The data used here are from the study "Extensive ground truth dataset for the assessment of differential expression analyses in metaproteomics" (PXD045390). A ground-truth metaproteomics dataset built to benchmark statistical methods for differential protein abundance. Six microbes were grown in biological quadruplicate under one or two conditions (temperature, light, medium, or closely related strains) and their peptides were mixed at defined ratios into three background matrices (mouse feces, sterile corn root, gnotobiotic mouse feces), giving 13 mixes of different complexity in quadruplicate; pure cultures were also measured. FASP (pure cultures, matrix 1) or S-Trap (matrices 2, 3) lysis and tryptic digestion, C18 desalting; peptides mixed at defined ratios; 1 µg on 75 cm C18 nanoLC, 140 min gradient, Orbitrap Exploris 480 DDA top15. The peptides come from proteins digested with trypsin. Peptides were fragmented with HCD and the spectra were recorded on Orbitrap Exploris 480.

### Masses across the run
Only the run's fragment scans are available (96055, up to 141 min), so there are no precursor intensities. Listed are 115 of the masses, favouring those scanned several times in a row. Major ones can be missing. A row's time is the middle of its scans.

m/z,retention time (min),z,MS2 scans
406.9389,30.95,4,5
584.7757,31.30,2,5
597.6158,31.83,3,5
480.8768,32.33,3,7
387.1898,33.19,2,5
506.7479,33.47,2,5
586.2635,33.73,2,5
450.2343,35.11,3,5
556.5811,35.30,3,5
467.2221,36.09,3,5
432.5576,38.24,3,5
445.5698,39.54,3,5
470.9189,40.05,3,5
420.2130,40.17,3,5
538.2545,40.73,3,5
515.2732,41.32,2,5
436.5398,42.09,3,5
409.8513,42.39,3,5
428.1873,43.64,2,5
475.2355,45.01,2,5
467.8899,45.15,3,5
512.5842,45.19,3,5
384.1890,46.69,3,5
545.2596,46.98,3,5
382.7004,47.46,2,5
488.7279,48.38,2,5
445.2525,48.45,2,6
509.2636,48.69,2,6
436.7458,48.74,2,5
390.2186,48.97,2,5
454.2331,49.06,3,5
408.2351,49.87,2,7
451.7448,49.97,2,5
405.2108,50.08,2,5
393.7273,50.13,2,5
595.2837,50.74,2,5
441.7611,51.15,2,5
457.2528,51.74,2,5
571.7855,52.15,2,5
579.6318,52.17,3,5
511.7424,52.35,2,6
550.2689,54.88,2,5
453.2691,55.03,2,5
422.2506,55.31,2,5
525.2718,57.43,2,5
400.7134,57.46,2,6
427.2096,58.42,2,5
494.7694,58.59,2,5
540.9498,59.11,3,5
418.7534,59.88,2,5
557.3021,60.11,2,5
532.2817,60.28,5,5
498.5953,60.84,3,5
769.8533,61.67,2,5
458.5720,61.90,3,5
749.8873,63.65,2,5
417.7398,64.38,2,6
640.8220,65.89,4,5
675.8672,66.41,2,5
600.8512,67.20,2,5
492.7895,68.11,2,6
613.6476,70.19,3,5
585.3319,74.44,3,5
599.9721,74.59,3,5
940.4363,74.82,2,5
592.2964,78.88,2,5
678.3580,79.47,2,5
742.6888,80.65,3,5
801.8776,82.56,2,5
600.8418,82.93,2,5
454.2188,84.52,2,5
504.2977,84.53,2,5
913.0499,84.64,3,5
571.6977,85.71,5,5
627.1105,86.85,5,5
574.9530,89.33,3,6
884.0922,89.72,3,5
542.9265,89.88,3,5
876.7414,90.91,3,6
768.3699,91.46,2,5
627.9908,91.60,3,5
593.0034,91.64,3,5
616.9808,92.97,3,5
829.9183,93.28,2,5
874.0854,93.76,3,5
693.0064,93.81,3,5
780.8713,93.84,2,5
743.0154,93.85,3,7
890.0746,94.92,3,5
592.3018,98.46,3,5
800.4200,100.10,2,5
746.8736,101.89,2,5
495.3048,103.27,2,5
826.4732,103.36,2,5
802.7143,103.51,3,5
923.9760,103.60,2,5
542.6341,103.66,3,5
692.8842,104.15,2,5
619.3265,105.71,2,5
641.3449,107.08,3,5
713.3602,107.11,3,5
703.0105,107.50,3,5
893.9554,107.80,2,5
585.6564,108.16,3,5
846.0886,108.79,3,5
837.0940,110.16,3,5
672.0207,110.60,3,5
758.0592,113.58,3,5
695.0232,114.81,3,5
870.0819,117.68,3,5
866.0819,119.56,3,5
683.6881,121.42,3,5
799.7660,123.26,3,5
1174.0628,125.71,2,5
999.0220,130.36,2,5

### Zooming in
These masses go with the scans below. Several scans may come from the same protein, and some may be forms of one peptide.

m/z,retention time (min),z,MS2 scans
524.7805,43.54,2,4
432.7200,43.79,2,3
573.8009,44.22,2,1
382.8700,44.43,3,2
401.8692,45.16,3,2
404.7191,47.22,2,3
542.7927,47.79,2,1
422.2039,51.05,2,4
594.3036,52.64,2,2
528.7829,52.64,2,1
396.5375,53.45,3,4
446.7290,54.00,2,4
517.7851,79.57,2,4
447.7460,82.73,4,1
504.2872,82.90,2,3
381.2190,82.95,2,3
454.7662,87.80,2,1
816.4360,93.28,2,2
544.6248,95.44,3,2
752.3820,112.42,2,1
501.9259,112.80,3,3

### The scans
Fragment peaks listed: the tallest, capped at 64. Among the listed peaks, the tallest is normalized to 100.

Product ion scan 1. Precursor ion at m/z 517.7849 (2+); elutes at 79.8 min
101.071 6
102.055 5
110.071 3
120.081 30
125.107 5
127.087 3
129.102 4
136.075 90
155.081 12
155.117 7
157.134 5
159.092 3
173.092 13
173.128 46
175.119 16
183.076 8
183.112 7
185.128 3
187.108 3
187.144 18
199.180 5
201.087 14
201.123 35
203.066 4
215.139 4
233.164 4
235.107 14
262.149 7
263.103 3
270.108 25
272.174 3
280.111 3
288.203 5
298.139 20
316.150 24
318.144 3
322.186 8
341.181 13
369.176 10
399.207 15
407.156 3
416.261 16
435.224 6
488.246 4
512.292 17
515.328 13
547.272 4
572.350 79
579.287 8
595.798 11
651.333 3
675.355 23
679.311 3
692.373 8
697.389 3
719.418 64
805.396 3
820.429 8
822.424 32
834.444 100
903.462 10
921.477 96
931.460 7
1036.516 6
Candidates:
- LSDFGVQLR [secure]
Peak labels:
834.444	y7
921.477	y8
572.350	y5
719.418	y6
173.128	a2
201.123	b2
120.081	imm. F
316.150	b3
298.139	b3-H2O
416.261	y3
175.119	y1
235.107	int DF-CO
515.328	y4
903.462	y8-H2O
183.112	b2-H2O
101.071	imm. Q
288.203	y2
203.066	int SD
263.103	int DF
407.156	int SDFG

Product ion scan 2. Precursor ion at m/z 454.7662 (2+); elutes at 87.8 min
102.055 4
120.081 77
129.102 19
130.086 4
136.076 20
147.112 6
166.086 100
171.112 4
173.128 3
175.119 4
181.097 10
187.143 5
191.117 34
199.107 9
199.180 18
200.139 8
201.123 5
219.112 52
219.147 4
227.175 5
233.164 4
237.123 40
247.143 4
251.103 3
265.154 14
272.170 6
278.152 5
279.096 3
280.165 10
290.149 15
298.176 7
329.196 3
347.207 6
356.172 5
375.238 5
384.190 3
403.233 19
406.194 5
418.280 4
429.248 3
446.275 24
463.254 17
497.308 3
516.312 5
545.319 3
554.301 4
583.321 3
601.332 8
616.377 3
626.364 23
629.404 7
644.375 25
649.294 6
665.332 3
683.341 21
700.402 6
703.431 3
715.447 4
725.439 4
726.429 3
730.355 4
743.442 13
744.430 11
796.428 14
Candidates:
- AKFVPTVF [secure]
Peak labels:
166.086	y1
120.081	imm. F
644.375	b6
446.275	b4
626.364	b6-H2O
463.254	y4
265.154	y2
743.442	b7
280.165	int VPT-H2O
181.097	int PT-H2O
199.107	int PT
200.139	b2
298.176	int VPT
347.207	b3
272.170	b5++
201.123	int TV
375.238	int KFV
725.439	b7-H2O
715.447	a7
171.112	int PT-CO
418.280	a4
247.143	y2-H2O
429.248	b4-NH3
329.196	b3-H2O
616.377	a6
173.128	int TV-CO

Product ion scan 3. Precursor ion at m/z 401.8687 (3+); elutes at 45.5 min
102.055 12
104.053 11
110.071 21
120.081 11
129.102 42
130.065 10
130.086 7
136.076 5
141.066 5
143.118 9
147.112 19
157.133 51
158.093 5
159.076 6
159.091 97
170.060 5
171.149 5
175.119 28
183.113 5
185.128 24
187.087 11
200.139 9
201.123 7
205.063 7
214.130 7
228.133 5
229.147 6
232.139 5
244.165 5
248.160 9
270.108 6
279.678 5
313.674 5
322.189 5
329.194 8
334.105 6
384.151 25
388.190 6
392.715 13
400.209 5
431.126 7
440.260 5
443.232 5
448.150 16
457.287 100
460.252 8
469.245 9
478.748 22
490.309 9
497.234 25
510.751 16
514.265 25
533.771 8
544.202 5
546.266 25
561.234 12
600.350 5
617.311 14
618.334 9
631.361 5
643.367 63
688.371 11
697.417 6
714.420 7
Candidates:
- M[Oxidation]GENIWGRPK [secure]
Peak labels:
457.287	y4
159.091	imm. W
643.367	y5
129.102	y1-H2O
497.234	b5-CH4SO
384.151	b4-CH4SO
147.112	y1
448.150	b4
102.055	imm. E
561.234	b5
104.053	imm. M
130.086	y1-NH3
431.126	b4-NH3
205.063	b2
229.147	y4++
270.108	b3-CH4SO
334.105	b3
322.189	y5++
244.165	y2
544.202	b5-NH3
440.260	y4-NH3
400.209	int WGR
141.066	b2-CH4SO
313.674	y5-NH3++

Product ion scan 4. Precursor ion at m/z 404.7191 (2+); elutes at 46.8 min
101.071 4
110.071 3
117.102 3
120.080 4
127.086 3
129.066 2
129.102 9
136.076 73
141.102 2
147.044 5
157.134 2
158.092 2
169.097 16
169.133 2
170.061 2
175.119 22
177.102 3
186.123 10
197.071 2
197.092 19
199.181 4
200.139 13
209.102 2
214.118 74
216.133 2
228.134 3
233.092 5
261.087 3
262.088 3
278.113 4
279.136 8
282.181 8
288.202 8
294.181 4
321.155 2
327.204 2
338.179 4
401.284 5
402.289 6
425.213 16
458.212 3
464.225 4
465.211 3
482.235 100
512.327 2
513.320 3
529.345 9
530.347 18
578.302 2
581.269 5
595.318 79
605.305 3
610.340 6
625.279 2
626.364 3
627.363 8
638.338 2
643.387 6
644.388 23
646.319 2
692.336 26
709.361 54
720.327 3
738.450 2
Candidates:
- VNIGSYR [secure]
Peak labels:
482.235	y4
595.318	y5
214.118	b2
136.076	imm. Y
709.361	y6
692.336	y6-NH3
175.119	y1
197.092	b2-NH3
425.213	y3
200.139	int NI-CO
186.123	a2
338.179	y2
464.225	y4-H2O
228.134	int NI
465.211	y4-NH3
321.155	y2-NH3
158.092	y1-NH3
327.204	b3

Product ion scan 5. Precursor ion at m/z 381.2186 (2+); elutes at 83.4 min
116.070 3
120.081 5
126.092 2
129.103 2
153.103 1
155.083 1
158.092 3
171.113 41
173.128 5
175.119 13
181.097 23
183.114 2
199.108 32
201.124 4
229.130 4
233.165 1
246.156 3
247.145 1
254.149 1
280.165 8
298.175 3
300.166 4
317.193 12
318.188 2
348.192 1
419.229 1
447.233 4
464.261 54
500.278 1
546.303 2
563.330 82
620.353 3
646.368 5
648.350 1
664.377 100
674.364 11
Candidates:
- PTVFAAR [secure]
Peak labels:
664.377	y6
563.330	y5
464.261	y4
171.113	a2
199.108	b2
181.097	b2-H2O
175.119	y1
317.193	y3
280.165	b3-H2O
120.081	imm. F
173.128	int TV-CO
646.368	y6-H2O
201.124	int TV
300.166	y3-NH3
447.233	y4-NH3
229.130	y2-NH3
158.092	y1-NH3
246.156	y2
298.175	b3
183.114	int TV-H2O
546.303	y5-NH3
348.192	int TVF
247.145	int VF
419.229	int TVFA

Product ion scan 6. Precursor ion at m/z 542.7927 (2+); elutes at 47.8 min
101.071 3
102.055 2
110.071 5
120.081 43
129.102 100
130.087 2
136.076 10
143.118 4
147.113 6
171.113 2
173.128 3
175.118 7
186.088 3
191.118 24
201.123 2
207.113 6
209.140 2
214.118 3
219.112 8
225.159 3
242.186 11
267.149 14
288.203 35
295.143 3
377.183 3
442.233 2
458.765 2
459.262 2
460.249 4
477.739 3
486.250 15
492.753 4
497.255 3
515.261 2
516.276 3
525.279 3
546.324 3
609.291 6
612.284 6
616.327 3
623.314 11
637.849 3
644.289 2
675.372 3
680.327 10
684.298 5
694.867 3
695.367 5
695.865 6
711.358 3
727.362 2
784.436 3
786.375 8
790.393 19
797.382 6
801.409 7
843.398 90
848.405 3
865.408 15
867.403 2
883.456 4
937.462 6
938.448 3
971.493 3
Candidates:
- LKGYYGDLR [secure]
Peak labels:
843.398	y7
288.203	y2
486.250	y8++
623.314	y5
242.186	b2
136.076	imm. Y
786.375	y6
175.118	y1
797.382	b7
460.249	y4
971.493	y8
225.159	b2-NH3
477.739	y8-NH3++

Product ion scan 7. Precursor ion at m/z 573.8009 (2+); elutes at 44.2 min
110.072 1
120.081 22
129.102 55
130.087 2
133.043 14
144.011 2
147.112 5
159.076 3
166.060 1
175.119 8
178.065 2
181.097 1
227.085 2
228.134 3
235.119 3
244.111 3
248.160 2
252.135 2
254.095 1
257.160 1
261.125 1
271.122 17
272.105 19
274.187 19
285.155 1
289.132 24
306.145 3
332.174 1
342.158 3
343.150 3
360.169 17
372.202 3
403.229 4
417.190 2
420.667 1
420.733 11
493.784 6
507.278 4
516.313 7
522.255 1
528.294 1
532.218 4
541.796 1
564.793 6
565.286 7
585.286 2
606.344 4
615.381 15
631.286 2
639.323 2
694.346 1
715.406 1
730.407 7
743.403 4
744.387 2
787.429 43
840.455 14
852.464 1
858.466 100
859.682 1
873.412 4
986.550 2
Candidates:
- C[Carbamidomethyl]KAGDVIEVR [secure]
Peak labels:
858.466	y8
787.429	y7
289.132	b2
272.105	b2-NH3
274.187	y2
271.122	b2-H2O
360.169	b3
615.381	y5
840.455	y8-H2O
133.043	a1
420.733	y8-H2O++
175.119	y1
730.407	y6
565.286	precursor-NH3++
516.313	y4
564.793	precursor-H2O++
493.784	y9++
532.218	b5
403.229	y3
873.412	b8
342.158	b3-H2O
417.190	b4
631.286	b6
257.160	y2-NH3
332.174	a3

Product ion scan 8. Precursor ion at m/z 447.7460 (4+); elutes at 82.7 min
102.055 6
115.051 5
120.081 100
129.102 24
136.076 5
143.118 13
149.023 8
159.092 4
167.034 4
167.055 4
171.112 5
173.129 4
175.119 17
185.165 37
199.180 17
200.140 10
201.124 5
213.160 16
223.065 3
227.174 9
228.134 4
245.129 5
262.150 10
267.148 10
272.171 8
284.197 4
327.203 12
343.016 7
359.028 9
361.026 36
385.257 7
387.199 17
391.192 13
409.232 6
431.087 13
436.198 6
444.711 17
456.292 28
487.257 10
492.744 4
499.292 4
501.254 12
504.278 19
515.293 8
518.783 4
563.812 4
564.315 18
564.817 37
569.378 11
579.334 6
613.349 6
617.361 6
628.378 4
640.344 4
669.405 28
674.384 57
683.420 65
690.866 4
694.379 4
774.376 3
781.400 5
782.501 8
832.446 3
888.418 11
Candidates:
- RKGDTSENLIGLLESR [secure]
Peak labels:
674.384	y6
504.278	y4
444.711	b8++
175.119	y1
391.192	y3
501.254	b9++
888.418	b8
262.150	y2
617.361	y5
436.198	b8-NH3++
102.055	imm. E
563.812	y10-NH3++
492.744	b9-NH3++
284.197	int LIG
499.292	y9-NH3++
774.376	b7

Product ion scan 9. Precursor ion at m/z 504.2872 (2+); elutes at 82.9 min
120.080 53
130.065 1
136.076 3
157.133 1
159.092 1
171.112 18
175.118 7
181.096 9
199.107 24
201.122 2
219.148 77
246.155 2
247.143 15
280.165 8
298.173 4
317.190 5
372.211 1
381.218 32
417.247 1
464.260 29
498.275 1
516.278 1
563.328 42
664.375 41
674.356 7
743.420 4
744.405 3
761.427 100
Relative to scan 5, this peptide measures about 246.14 Da heavier. Recurring here: scan 5's y1, y2, y3, y4, y5 and y6.
Candidates:
- FVPTVFAAR [secure]
Peak labels:
761.427	y7
219.148	a2
120.080	imm. F
563.328	y5
664.375	y6
381.218	y7++
464.260	y4
199.107	int PT
171.112	int PT-CO
247.143	b2
181.096	int PT-H2O
280.165	int VPT-H2O
175.118	y1
317.190	y3
298.173	int VPT
743.420	y7-H2O
744.405	b7-H2O
246.155	y2
201.122	int TV
372.211	y7-H2O++
516.278	int PTVFA

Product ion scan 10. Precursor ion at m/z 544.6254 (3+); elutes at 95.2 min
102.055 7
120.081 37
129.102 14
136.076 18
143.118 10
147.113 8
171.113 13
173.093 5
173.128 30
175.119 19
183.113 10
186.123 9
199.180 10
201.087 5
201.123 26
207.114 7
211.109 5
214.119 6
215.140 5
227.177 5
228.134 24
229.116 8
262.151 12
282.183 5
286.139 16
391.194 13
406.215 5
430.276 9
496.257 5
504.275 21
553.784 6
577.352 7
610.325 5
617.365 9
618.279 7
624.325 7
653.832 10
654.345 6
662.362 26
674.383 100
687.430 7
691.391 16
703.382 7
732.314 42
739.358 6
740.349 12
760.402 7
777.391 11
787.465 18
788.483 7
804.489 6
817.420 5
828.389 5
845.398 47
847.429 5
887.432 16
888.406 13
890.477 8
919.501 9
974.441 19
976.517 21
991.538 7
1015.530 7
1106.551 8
Against scan 8, this peptide measures about 156.10 Da lighter. Shared peaks include that scan's y1, y2, y3, y4, y5 and y6. Moved by the same mass: that scan's b7 to 618.279 (b6 here), b8 to 732.314 (b7 here).
Candidates:
- KGDTSENLIGLLESR [secure]
Peak labels:
674.383	y6
845.398	b8
732.314	b7
504.275	y4
175.119	y1
787.465	y7
391.194	y3
262.151	y2
186.123	b2
617.365	y5
618.279	b6
102.055	imm. E
Apparently also in the isolation window: IGDLNFAALR [z=2] - b2 171.113, b3 286.139, y4 430.276, y6 691.391, y8 919.501, y9 976.517

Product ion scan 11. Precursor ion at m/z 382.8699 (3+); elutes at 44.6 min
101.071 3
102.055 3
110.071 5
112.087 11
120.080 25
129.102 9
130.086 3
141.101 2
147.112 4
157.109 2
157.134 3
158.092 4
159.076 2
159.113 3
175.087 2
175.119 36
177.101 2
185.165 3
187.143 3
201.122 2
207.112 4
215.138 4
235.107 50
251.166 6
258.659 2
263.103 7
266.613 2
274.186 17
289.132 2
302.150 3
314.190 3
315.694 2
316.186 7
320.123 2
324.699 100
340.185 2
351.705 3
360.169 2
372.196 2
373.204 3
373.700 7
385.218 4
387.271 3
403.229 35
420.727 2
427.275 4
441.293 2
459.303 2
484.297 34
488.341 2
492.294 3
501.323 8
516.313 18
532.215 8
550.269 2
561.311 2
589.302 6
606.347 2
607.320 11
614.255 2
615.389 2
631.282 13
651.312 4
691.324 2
The same neutral mass as scan 7, at another charge and at about the same time. Shared peaks include scan 7's b2, b3, b5, b6, y1, y2, y3 and y4.
Candidates:
- C[Carbamidomethyl]KAGDVIEVR [secure]
Peak labels:
175.119	y1
403.229	y3
516.313	y4
274.186	y2
631.282	b6
112.087	imm. R-NH3
532.215	b5
385.218	y3-H2O
158.092	y1-NH3
102.055	imm. E
157.109	y1-H2O
258.659	y4++
420.727	y8-H2O++
614.255	b6-NH3
289.132	b2
266.613	b5++
360.169	b3

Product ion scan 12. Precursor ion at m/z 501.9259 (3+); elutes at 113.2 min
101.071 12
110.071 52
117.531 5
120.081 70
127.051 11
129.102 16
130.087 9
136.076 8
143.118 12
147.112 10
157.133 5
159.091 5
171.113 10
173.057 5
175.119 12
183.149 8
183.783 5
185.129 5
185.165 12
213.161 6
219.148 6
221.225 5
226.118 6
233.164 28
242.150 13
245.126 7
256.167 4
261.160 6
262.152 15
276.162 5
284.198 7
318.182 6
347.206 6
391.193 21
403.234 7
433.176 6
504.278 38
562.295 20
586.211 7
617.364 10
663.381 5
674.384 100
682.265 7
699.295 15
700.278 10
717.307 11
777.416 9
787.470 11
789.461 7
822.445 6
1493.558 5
Against scan 10, this peptide measures about 128.10 Da lighter. The peaks in common include scan 10's y1, y2, y3, y4, y5, y6 and y7. Moved by the same mass: that scan's b8 to 717.307 (b7 here).
Candidates:
- GDTSENLIGLLESR [secure]
Peak labels:
674.384	y6
504.278	y4
391.193	y3
262.152	y2
699.295	b7-H2O
175.119	y1
787.470	y7
717.307	b7
617.364	y5
700.278	b7-NH3
245.126	y2-NH3
284.198	int LIG
586.211	b6-H2O
173.057	b2

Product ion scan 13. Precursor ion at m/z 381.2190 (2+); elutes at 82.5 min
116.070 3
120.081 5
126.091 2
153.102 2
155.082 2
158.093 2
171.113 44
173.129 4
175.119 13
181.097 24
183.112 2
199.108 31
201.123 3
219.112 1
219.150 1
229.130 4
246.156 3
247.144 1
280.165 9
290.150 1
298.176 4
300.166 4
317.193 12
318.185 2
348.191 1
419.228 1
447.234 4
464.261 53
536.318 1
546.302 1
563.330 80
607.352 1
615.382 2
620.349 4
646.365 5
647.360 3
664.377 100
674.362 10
The same precursor as scan 5. The peaks in common include that scan's b2, b3, y1, y2, y3, y4, y5 and y6.
Candidates:
- PTVFAAR [secure]
Peak labels:
664.377	y6
563.330	y5
464.261	y4
171.113	a2
199.108	b2
181.097	b2-H2O
175.119	y1
317.193	y3
280.165	b3-H2O
646.365	y6-H2O
120.081	imm. F
300.166	y3-NH3
173.129	int TV-CO
298.176	b3
229.130	y2-NH3
447.234	y4-NH3
246.156	y2
201.123	int TV
158.093	y1-NH3
183.112	int TV-H2O
546.302	y5-NH3
247.144	int VF
219.112	int FA
419.228	int TVFA
348.191	int TVF
290.150	int FAA
219.150	int VF-CO

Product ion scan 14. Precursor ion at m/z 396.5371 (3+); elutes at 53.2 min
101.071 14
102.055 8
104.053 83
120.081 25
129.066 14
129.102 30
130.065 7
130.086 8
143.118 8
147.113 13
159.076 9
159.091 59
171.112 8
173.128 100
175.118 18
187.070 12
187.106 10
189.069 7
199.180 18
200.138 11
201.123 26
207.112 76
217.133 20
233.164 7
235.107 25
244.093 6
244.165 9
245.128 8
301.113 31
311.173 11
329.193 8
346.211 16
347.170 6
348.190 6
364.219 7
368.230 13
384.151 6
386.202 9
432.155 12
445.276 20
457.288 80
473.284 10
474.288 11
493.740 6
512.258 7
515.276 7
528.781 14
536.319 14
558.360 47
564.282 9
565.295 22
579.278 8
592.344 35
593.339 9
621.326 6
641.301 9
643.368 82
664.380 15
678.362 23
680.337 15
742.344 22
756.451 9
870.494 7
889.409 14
Against scan 3, the neutral mass is about 15.99 Da lighter. Recurring here: that scan's y1, y2, y4 and y5. Shifted by that mass: scan 3's b2 to 189.069, b4 to 432.155.
Candidates:
- MGENIWGRPK [secure]
Peak labels:
104.053	imm. M
643.368	y5
457.288	y4
159.091	imm. W
301.113	int GEN
129.102	y1-H2O
528.781	y9++
147.113	y1
432.155	b4
244.165	y2
756.451	y6
102.055	imm. E
130.086	y1-NH3
189.069	b2
870.494	y7

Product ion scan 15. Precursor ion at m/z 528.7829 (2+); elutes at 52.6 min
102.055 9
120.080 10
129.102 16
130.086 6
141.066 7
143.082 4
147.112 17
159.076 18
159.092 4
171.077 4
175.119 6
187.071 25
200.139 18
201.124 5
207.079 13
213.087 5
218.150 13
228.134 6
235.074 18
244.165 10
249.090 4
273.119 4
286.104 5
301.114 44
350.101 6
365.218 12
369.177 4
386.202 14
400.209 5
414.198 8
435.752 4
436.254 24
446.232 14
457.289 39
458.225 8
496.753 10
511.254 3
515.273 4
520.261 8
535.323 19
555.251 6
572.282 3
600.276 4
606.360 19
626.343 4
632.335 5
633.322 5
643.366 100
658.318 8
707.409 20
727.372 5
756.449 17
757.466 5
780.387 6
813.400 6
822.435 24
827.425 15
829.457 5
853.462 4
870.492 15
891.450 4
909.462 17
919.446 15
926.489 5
Compared with scan 14, this peptide measures about 131.04 Da lighter. The peaks in common include scan 14's y1, y2, y4, y5, y6 and y7. Moved by the same mass: that scan's b4 to 301.114 (b3 here).
Candidates:
- GENIWGRPK [secure]
Peak labels:
643.366	y5
301.114	b3
457.289	y4
187.071	b2
200.139	int NI-CO
159.076	a2
756.449	y6
147.112	y1
129.102	y1-H2O
870.492	y7
386.202	a4
244.165	y2
102.055	imm. E
414.198	b4
813.400	b7
228.134	int NI
130.086	y1-NH3
400.209	int WGR
435.752	y7++
273.119	a3
159.092	imm. W
626.343	y5-NH3
600.276	b5
853.462	y7-NH3
572.282	a5

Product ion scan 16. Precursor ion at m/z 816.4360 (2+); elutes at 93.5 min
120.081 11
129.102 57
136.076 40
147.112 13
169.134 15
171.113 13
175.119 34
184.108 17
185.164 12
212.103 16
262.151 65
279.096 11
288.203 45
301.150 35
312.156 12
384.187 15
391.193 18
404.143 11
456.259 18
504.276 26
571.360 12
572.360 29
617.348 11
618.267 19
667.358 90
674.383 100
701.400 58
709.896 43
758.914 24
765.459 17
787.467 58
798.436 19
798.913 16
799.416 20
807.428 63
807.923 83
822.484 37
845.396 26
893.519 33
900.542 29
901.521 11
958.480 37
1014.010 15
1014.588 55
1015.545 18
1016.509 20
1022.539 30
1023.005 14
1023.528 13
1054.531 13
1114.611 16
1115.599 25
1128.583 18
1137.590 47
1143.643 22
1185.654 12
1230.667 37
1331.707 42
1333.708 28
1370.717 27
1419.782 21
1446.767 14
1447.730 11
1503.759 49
Same neutral mass as scan 10, in a different charge state, but 2 min earlier. Recurring here: that scan's b6, b8, y1, y2, y3, y4, y6 and y7.
Candidates:
- KGDTSENLIGLLESR [secure]
Peak labels:
674.383	y6
807.923	precursor-NH3++
262.151	y2
807.428	precursor-H2O++
787.467	y7
1014.588	y9
1503.759	y14
1331.707	y12
958.480	b9
1230.667	y11
301.150	b3
175.119	y1
900.542	y8
1370.717	b13
504.276	y4
845.396	b8
1143.643	y10
618.267	b6
391.193	y3
1128.583	b11
384.187	b4-H2O
171.113	int IG

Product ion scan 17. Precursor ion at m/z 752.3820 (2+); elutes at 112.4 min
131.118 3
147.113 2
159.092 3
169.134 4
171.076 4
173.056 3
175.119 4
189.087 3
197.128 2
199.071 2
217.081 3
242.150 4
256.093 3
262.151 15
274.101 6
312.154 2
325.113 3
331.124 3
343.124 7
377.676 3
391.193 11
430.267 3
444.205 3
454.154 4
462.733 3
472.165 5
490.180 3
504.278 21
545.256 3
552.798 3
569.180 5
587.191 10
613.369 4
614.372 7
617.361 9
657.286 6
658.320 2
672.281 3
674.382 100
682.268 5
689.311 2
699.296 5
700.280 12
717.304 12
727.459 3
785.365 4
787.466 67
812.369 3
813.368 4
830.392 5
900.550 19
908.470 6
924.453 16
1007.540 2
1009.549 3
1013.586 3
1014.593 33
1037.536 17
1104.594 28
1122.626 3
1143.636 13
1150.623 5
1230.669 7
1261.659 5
Same neutral mass as scan 12, at another charge. Shared peaks include scan 12's b7, y1, y2, y3, y4, y5, y6 and y7.
Candidates:
- GDTSENLIGLLESR [secure]
Peak labels:
674.382	y6
787.466	y7
1014.593	y9
504.278	y4
900.550	y8
262.151	y2
1143.636	y10
717.304	b7
700.280	b7-NH3
391.193	y3
587.191	b6-NH3
617.361	y5
343.124	b4-H2O
1230.669	y11
274.101	b3
472.165	b5-H2O
830.392	b8
699.296	b7-H2O
813.368	b8-NH3
175.119	y1
171.076	int TS-H2O
256.093	b3-H2O
331.124	int SEN
189.087	int TS
444.205	int SENL
490.180	b5
217.081	int DT
173.056	b2
199.071	int DT-H2O
689.311	a7

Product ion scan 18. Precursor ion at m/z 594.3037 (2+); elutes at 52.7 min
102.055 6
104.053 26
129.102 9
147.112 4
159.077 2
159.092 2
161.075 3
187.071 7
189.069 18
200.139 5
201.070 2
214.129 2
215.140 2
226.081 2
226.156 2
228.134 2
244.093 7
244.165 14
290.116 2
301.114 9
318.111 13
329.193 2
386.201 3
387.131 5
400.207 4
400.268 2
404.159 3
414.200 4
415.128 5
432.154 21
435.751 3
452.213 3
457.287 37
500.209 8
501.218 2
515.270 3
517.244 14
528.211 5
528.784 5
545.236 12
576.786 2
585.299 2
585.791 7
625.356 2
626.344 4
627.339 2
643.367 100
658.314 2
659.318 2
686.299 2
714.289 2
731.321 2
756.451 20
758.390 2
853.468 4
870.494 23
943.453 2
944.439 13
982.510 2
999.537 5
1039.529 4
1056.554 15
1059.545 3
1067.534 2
The same neutral mass as scan 14, at another charge. Shared peaks include that scan's b4, y1, y2, y4, y5, y6, y7 and y9++.
Candidates:
- MGENIWGRPK [secure]
Peak labels:
643.367	y5
457.287	y4
104.053	imm. M
870.494	y7
432.154	b4
756.451	y6
189.069	b2
1056.554	y9
244.165	y2
517.244	a5
944.439	b8
318.111	b3
545.236	b5
129.102	y1-H2O
301.114	int GEN
244.093	int EN
585.791	precursor-NH3++
187.071	int GE
102.055	imm. E
999.537	y8
200.139	int NI-CO
528.211	b5-NH3
415.128	b4-NH3
528.784	y9++
1039.529	y9-NH3
626.344	y5-NH3
400.207	int WGR
414.200	int GENI
147.112	y1
853.468	y7-NH3
404.159	a4
161.075	a2
435.751	y7++
400.268	y3
228.134	int NI
585.299	precursor-H2O++
226.156	y2-H2O
290.116	a3
214.129	int GR
731.321	b6
982.510	y8-NH3
159.092	imm. W
226.081	int EN-H2O
159.077	int GE-CO
714.289	b6-NH3

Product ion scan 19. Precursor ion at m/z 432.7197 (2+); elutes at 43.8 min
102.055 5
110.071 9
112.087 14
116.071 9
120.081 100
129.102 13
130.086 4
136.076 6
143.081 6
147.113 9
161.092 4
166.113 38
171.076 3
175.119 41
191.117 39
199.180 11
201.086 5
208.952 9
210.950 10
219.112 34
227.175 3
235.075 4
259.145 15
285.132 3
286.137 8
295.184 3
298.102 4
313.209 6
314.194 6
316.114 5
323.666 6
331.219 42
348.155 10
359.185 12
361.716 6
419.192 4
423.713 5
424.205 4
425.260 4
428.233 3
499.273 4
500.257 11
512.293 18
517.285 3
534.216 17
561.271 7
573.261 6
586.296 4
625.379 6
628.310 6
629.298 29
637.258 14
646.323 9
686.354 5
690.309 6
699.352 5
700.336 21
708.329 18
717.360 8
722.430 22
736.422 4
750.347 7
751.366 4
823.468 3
Candidates:
- FAEADRR [secure]
Peak labels:
120.081	imm. F
331.219	y2
175.119	y1
191.117	a2
219.112	b2
629.298	y5-NH3
700.336	y6-NH3
534.216	b5
259.145	y4++
112.087	imm. R-NH3
359.185	y6++
500.257	y4-NH3
348.155	b3
646.323	y5
717.360	y6
690.309	b6
313.209	y2-H2O
628.310	y5-H2O
323.666	y5++
314.194	y2-NH3
316.114	int EAD
102.055	imm. E
423.713	precursor-H2O++
201.086	int AE
699.352	y6-H2O
499.273	y4-H2O
424.205	precursor-NH3++
298.102	int EAD-H2O
419.192	b4
517.285	y4
428.233	y3-H2O

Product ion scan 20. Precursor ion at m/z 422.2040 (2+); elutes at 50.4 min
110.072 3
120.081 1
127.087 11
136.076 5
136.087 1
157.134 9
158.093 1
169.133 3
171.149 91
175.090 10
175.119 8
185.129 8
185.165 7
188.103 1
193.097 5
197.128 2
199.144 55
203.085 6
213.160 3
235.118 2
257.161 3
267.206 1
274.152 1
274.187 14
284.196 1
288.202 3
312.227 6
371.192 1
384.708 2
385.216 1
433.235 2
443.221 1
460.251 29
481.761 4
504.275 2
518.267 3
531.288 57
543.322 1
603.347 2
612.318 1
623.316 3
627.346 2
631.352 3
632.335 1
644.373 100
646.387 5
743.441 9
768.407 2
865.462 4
Relative to scan 6, the neutral mass is about 241.18 Da lighter. Shared peaks include that scan's y1, y2, y4 and y5.
Candidates:
- GYYGDLR [probable]
Peak labels:
460.251	y4
175.119	y1
203.085	b2-H2O
136.076	imm. Y
193.097	a2
288.202	y2
623.316	y5
443.221	y4-NH3
158.093	y1-NH3
385.216	y3-H2O
Apparently also in the isolation window: VVIAGEVR [z=2] - b2 199.144, y2 274.187, b3 312.227, y5 531.288, y6 644.373, y7 743.441

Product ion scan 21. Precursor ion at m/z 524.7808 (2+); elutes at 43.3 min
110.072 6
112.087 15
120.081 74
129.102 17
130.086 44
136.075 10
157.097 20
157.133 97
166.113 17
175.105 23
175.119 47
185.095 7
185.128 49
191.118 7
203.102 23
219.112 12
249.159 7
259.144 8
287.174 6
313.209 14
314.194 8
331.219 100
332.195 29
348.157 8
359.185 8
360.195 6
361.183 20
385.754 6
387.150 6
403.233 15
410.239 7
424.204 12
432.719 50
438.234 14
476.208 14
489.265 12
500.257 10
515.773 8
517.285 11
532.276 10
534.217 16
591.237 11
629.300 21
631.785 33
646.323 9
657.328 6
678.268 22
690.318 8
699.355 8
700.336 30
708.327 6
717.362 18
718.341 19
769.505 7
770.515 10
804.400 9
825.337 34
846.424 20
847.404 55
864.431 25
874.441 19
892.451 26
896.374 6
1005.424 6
Compared with scan 19, the neutral mass is about 184.12 Da heavier. Recurring here: that scan's y1, y2, y4, y4++, y5, y6 and y6++. Shifted by that mass: scan 19's b2 to 403.233 (b4 here), b3 to 532.276 (b5 here), b5 to 718.341 (b7 here), b6 to 874.441 (b8 here).
Candidates:
- AIFAEADRR [secure]
Peak labels:
331.219	y2
157.133	a2
120.081	imm. F
847.404	y7-NH3
432.719	y7++
185.128	b2
175.119	y1
332.195	b3
864.431	y7
629.300	y5-NH3
846.424	y7-H2O
874.441	b8
718.341	b7
717.362	y6
112.087	imm. R-NH3
403.233	b4
313.209	y2-H2O
424.204	y7-NH3++
489.265	y8++
219.112	int FA
517.285	y4
500.257	y4-NH3
532.276	b5
646.323	y5
259.144	y4++
515.773	precursor-H2O++
699.355	y6-H2O
348.157	int FAE
359.185	y6++
314.194	y2-NH3
191.118	int FA-CO
387.150	int AEAD

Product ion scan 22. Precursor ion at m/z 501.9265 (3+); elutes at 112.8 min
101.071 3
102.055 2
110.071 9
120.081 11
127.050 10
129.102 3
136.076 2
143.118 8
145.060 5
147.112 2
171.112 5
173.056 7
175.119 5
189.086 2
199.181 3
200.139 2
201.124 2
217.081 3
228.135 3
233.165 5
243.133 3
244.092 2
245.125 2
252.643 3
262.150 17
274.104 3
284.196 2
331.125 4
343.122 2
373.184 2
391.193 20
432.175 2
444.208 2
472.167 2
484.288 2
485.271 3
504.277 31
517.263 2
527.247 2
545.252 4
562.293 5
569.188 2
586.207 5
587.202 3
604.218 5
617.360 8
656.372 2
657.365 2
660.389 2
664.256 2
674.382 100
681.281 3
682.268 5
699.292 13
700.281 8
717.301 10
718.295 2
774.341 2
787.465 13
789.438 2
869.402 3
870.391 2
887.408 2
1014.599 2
The same precursor as scan 12 and at about the same time. Shared peaks include that scan's b7, y1, y2, y3, y4, y5, y6 and y7.
Candidates:
- GDTSENLIGLLESR [secure]
Peak labels:
674.382	y6
504.277	y4
391.193	y3
262.150	y2
787.465	y7
699.292	b7-H2O
717.301	b7
617.360	y5
700.281	b7-NH3
143.118	int IG-CO
173.056	b2
586.207	b6-H2O
171.112	int IG
604.218	b6
175.119	y1
145.060	a2
331.125	int SEN
274.104	b3
228.135	int NL
243.133	int LE
252.643	y4++
217.081	int DT
869.402	b9-H2O
284.196	int LIG
245.125	y2-NH3
887.408	b9
102.055	imm. E
244.092	int EN
444.208	int SENL
189.086	int TS
200.139	int NL-CO
656.372	y6-H2O
432.175	int TSEN
373.184	y3-H2O
1014.599	y9
343.122	b4-H2O
472.167	b5-H2O

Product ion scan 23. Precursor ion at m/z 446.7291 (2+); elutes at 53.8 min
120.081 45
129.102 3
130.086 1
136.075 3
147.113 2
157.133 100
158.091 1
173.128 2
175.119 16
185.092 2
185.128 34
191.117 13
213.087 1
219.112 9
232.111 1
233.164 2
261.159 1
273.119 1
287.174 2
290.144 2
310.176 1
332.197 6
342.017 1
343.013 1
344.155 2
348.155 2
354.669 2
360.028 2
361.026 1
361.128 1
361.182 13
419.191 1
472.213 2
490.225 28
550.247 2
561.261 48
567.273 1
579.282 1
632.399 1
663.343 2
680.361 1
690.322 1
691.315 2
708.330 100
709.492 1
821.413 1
Against scan 21, this peptide measures about 156.10 Da lighter. Recurring here: scan 21's b2, b3 and y1. Shifted by that mass, divided by the ion's charge: scan 21's y4 to 361.182 (y3 here), y5 to 490.225 (y4 here), y6 to 561.261 (y5 here), y7 to 708.330 (y6 here), y7++ to 354.669 (y6++ here).
Candidates:
- AIFAEADR [secure]
Peak labels:
708.330	y6
157.133	a2
561.261	y5
120.081	imm. F
185.128	b2
490.225	y4
175.119	y1
191.117	int FA-CO
361.182	y3
219.112	int FA
332.197	b3
348.155	int FAE
472.213	y4-H2O
233.164	int IF-CO
354.669	y6++
344.155	y3-NH3
290.144	y2
261.159	int IF
273.119	y2-NH3
158.091	y1-NH3
419.191	int FAEA
821.413	y7
690.322	y6-H2O

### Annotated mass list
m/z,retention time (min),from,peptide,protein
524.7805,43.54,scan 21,AIFAEADRR,rpsD
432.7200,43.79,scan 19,FAEADRR,rpsD
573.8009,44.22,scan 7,C[Carbamidomethyl]KAGDVIEVR,rpsD
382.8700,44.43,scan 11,C[Carbamidomethyl]KAGDVIEVR,rpsD
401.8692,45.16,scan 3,M[Oxidation]GENIWGRPK,rpsD
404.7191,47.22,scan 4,VNIGSYR,rpsD
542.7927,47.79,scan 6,LKGYYGDLR,rpsD
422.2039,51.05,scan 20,GYYGDLR,rpsD
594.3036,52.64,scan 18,MGENIWGRPK,rpsD
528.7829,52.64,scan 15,GENIWGRPK,rpsD
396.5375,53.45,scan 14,MGENIWGRPK,rpsD
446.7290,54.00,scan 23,AIFAEADR,rpsD
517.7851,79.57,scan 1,LSDFGVQLR,rpsD
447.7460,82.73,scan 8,RKGDTSENLIGLLESR,rpsD
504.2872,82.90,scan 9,FVPTVFAAR,rpsD
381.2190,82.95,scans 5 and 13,PTVFAAR,rpsD
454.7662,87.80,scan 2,AKFVPTVF,rpsD
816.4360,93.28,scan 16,KGDTSENLIGLLESR,rpsD
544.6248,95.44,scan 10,KGDTSENLIGLLESR,rpsD
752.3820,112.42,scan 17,GDTSENLIGLLESR,rpsD
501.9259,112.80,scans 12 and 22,GDTSENLIGLLESR,rpsD

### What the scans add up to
- Scans 1, 2, 3, 4, 5, 6, 7, 8, 9, 10, 11, 12, 13, 14, 15, 16, 17, 18, 19, 20, 21, 22 and 23: 16 peptides of Small ribosomal subunit protein uS4 (rpsD, Q1MG11, Rhizobium johnstonii). These scans cover residues 15-24, 45-53, 58-66, 72-95, 103-113 and 128-144 of its 205 residues.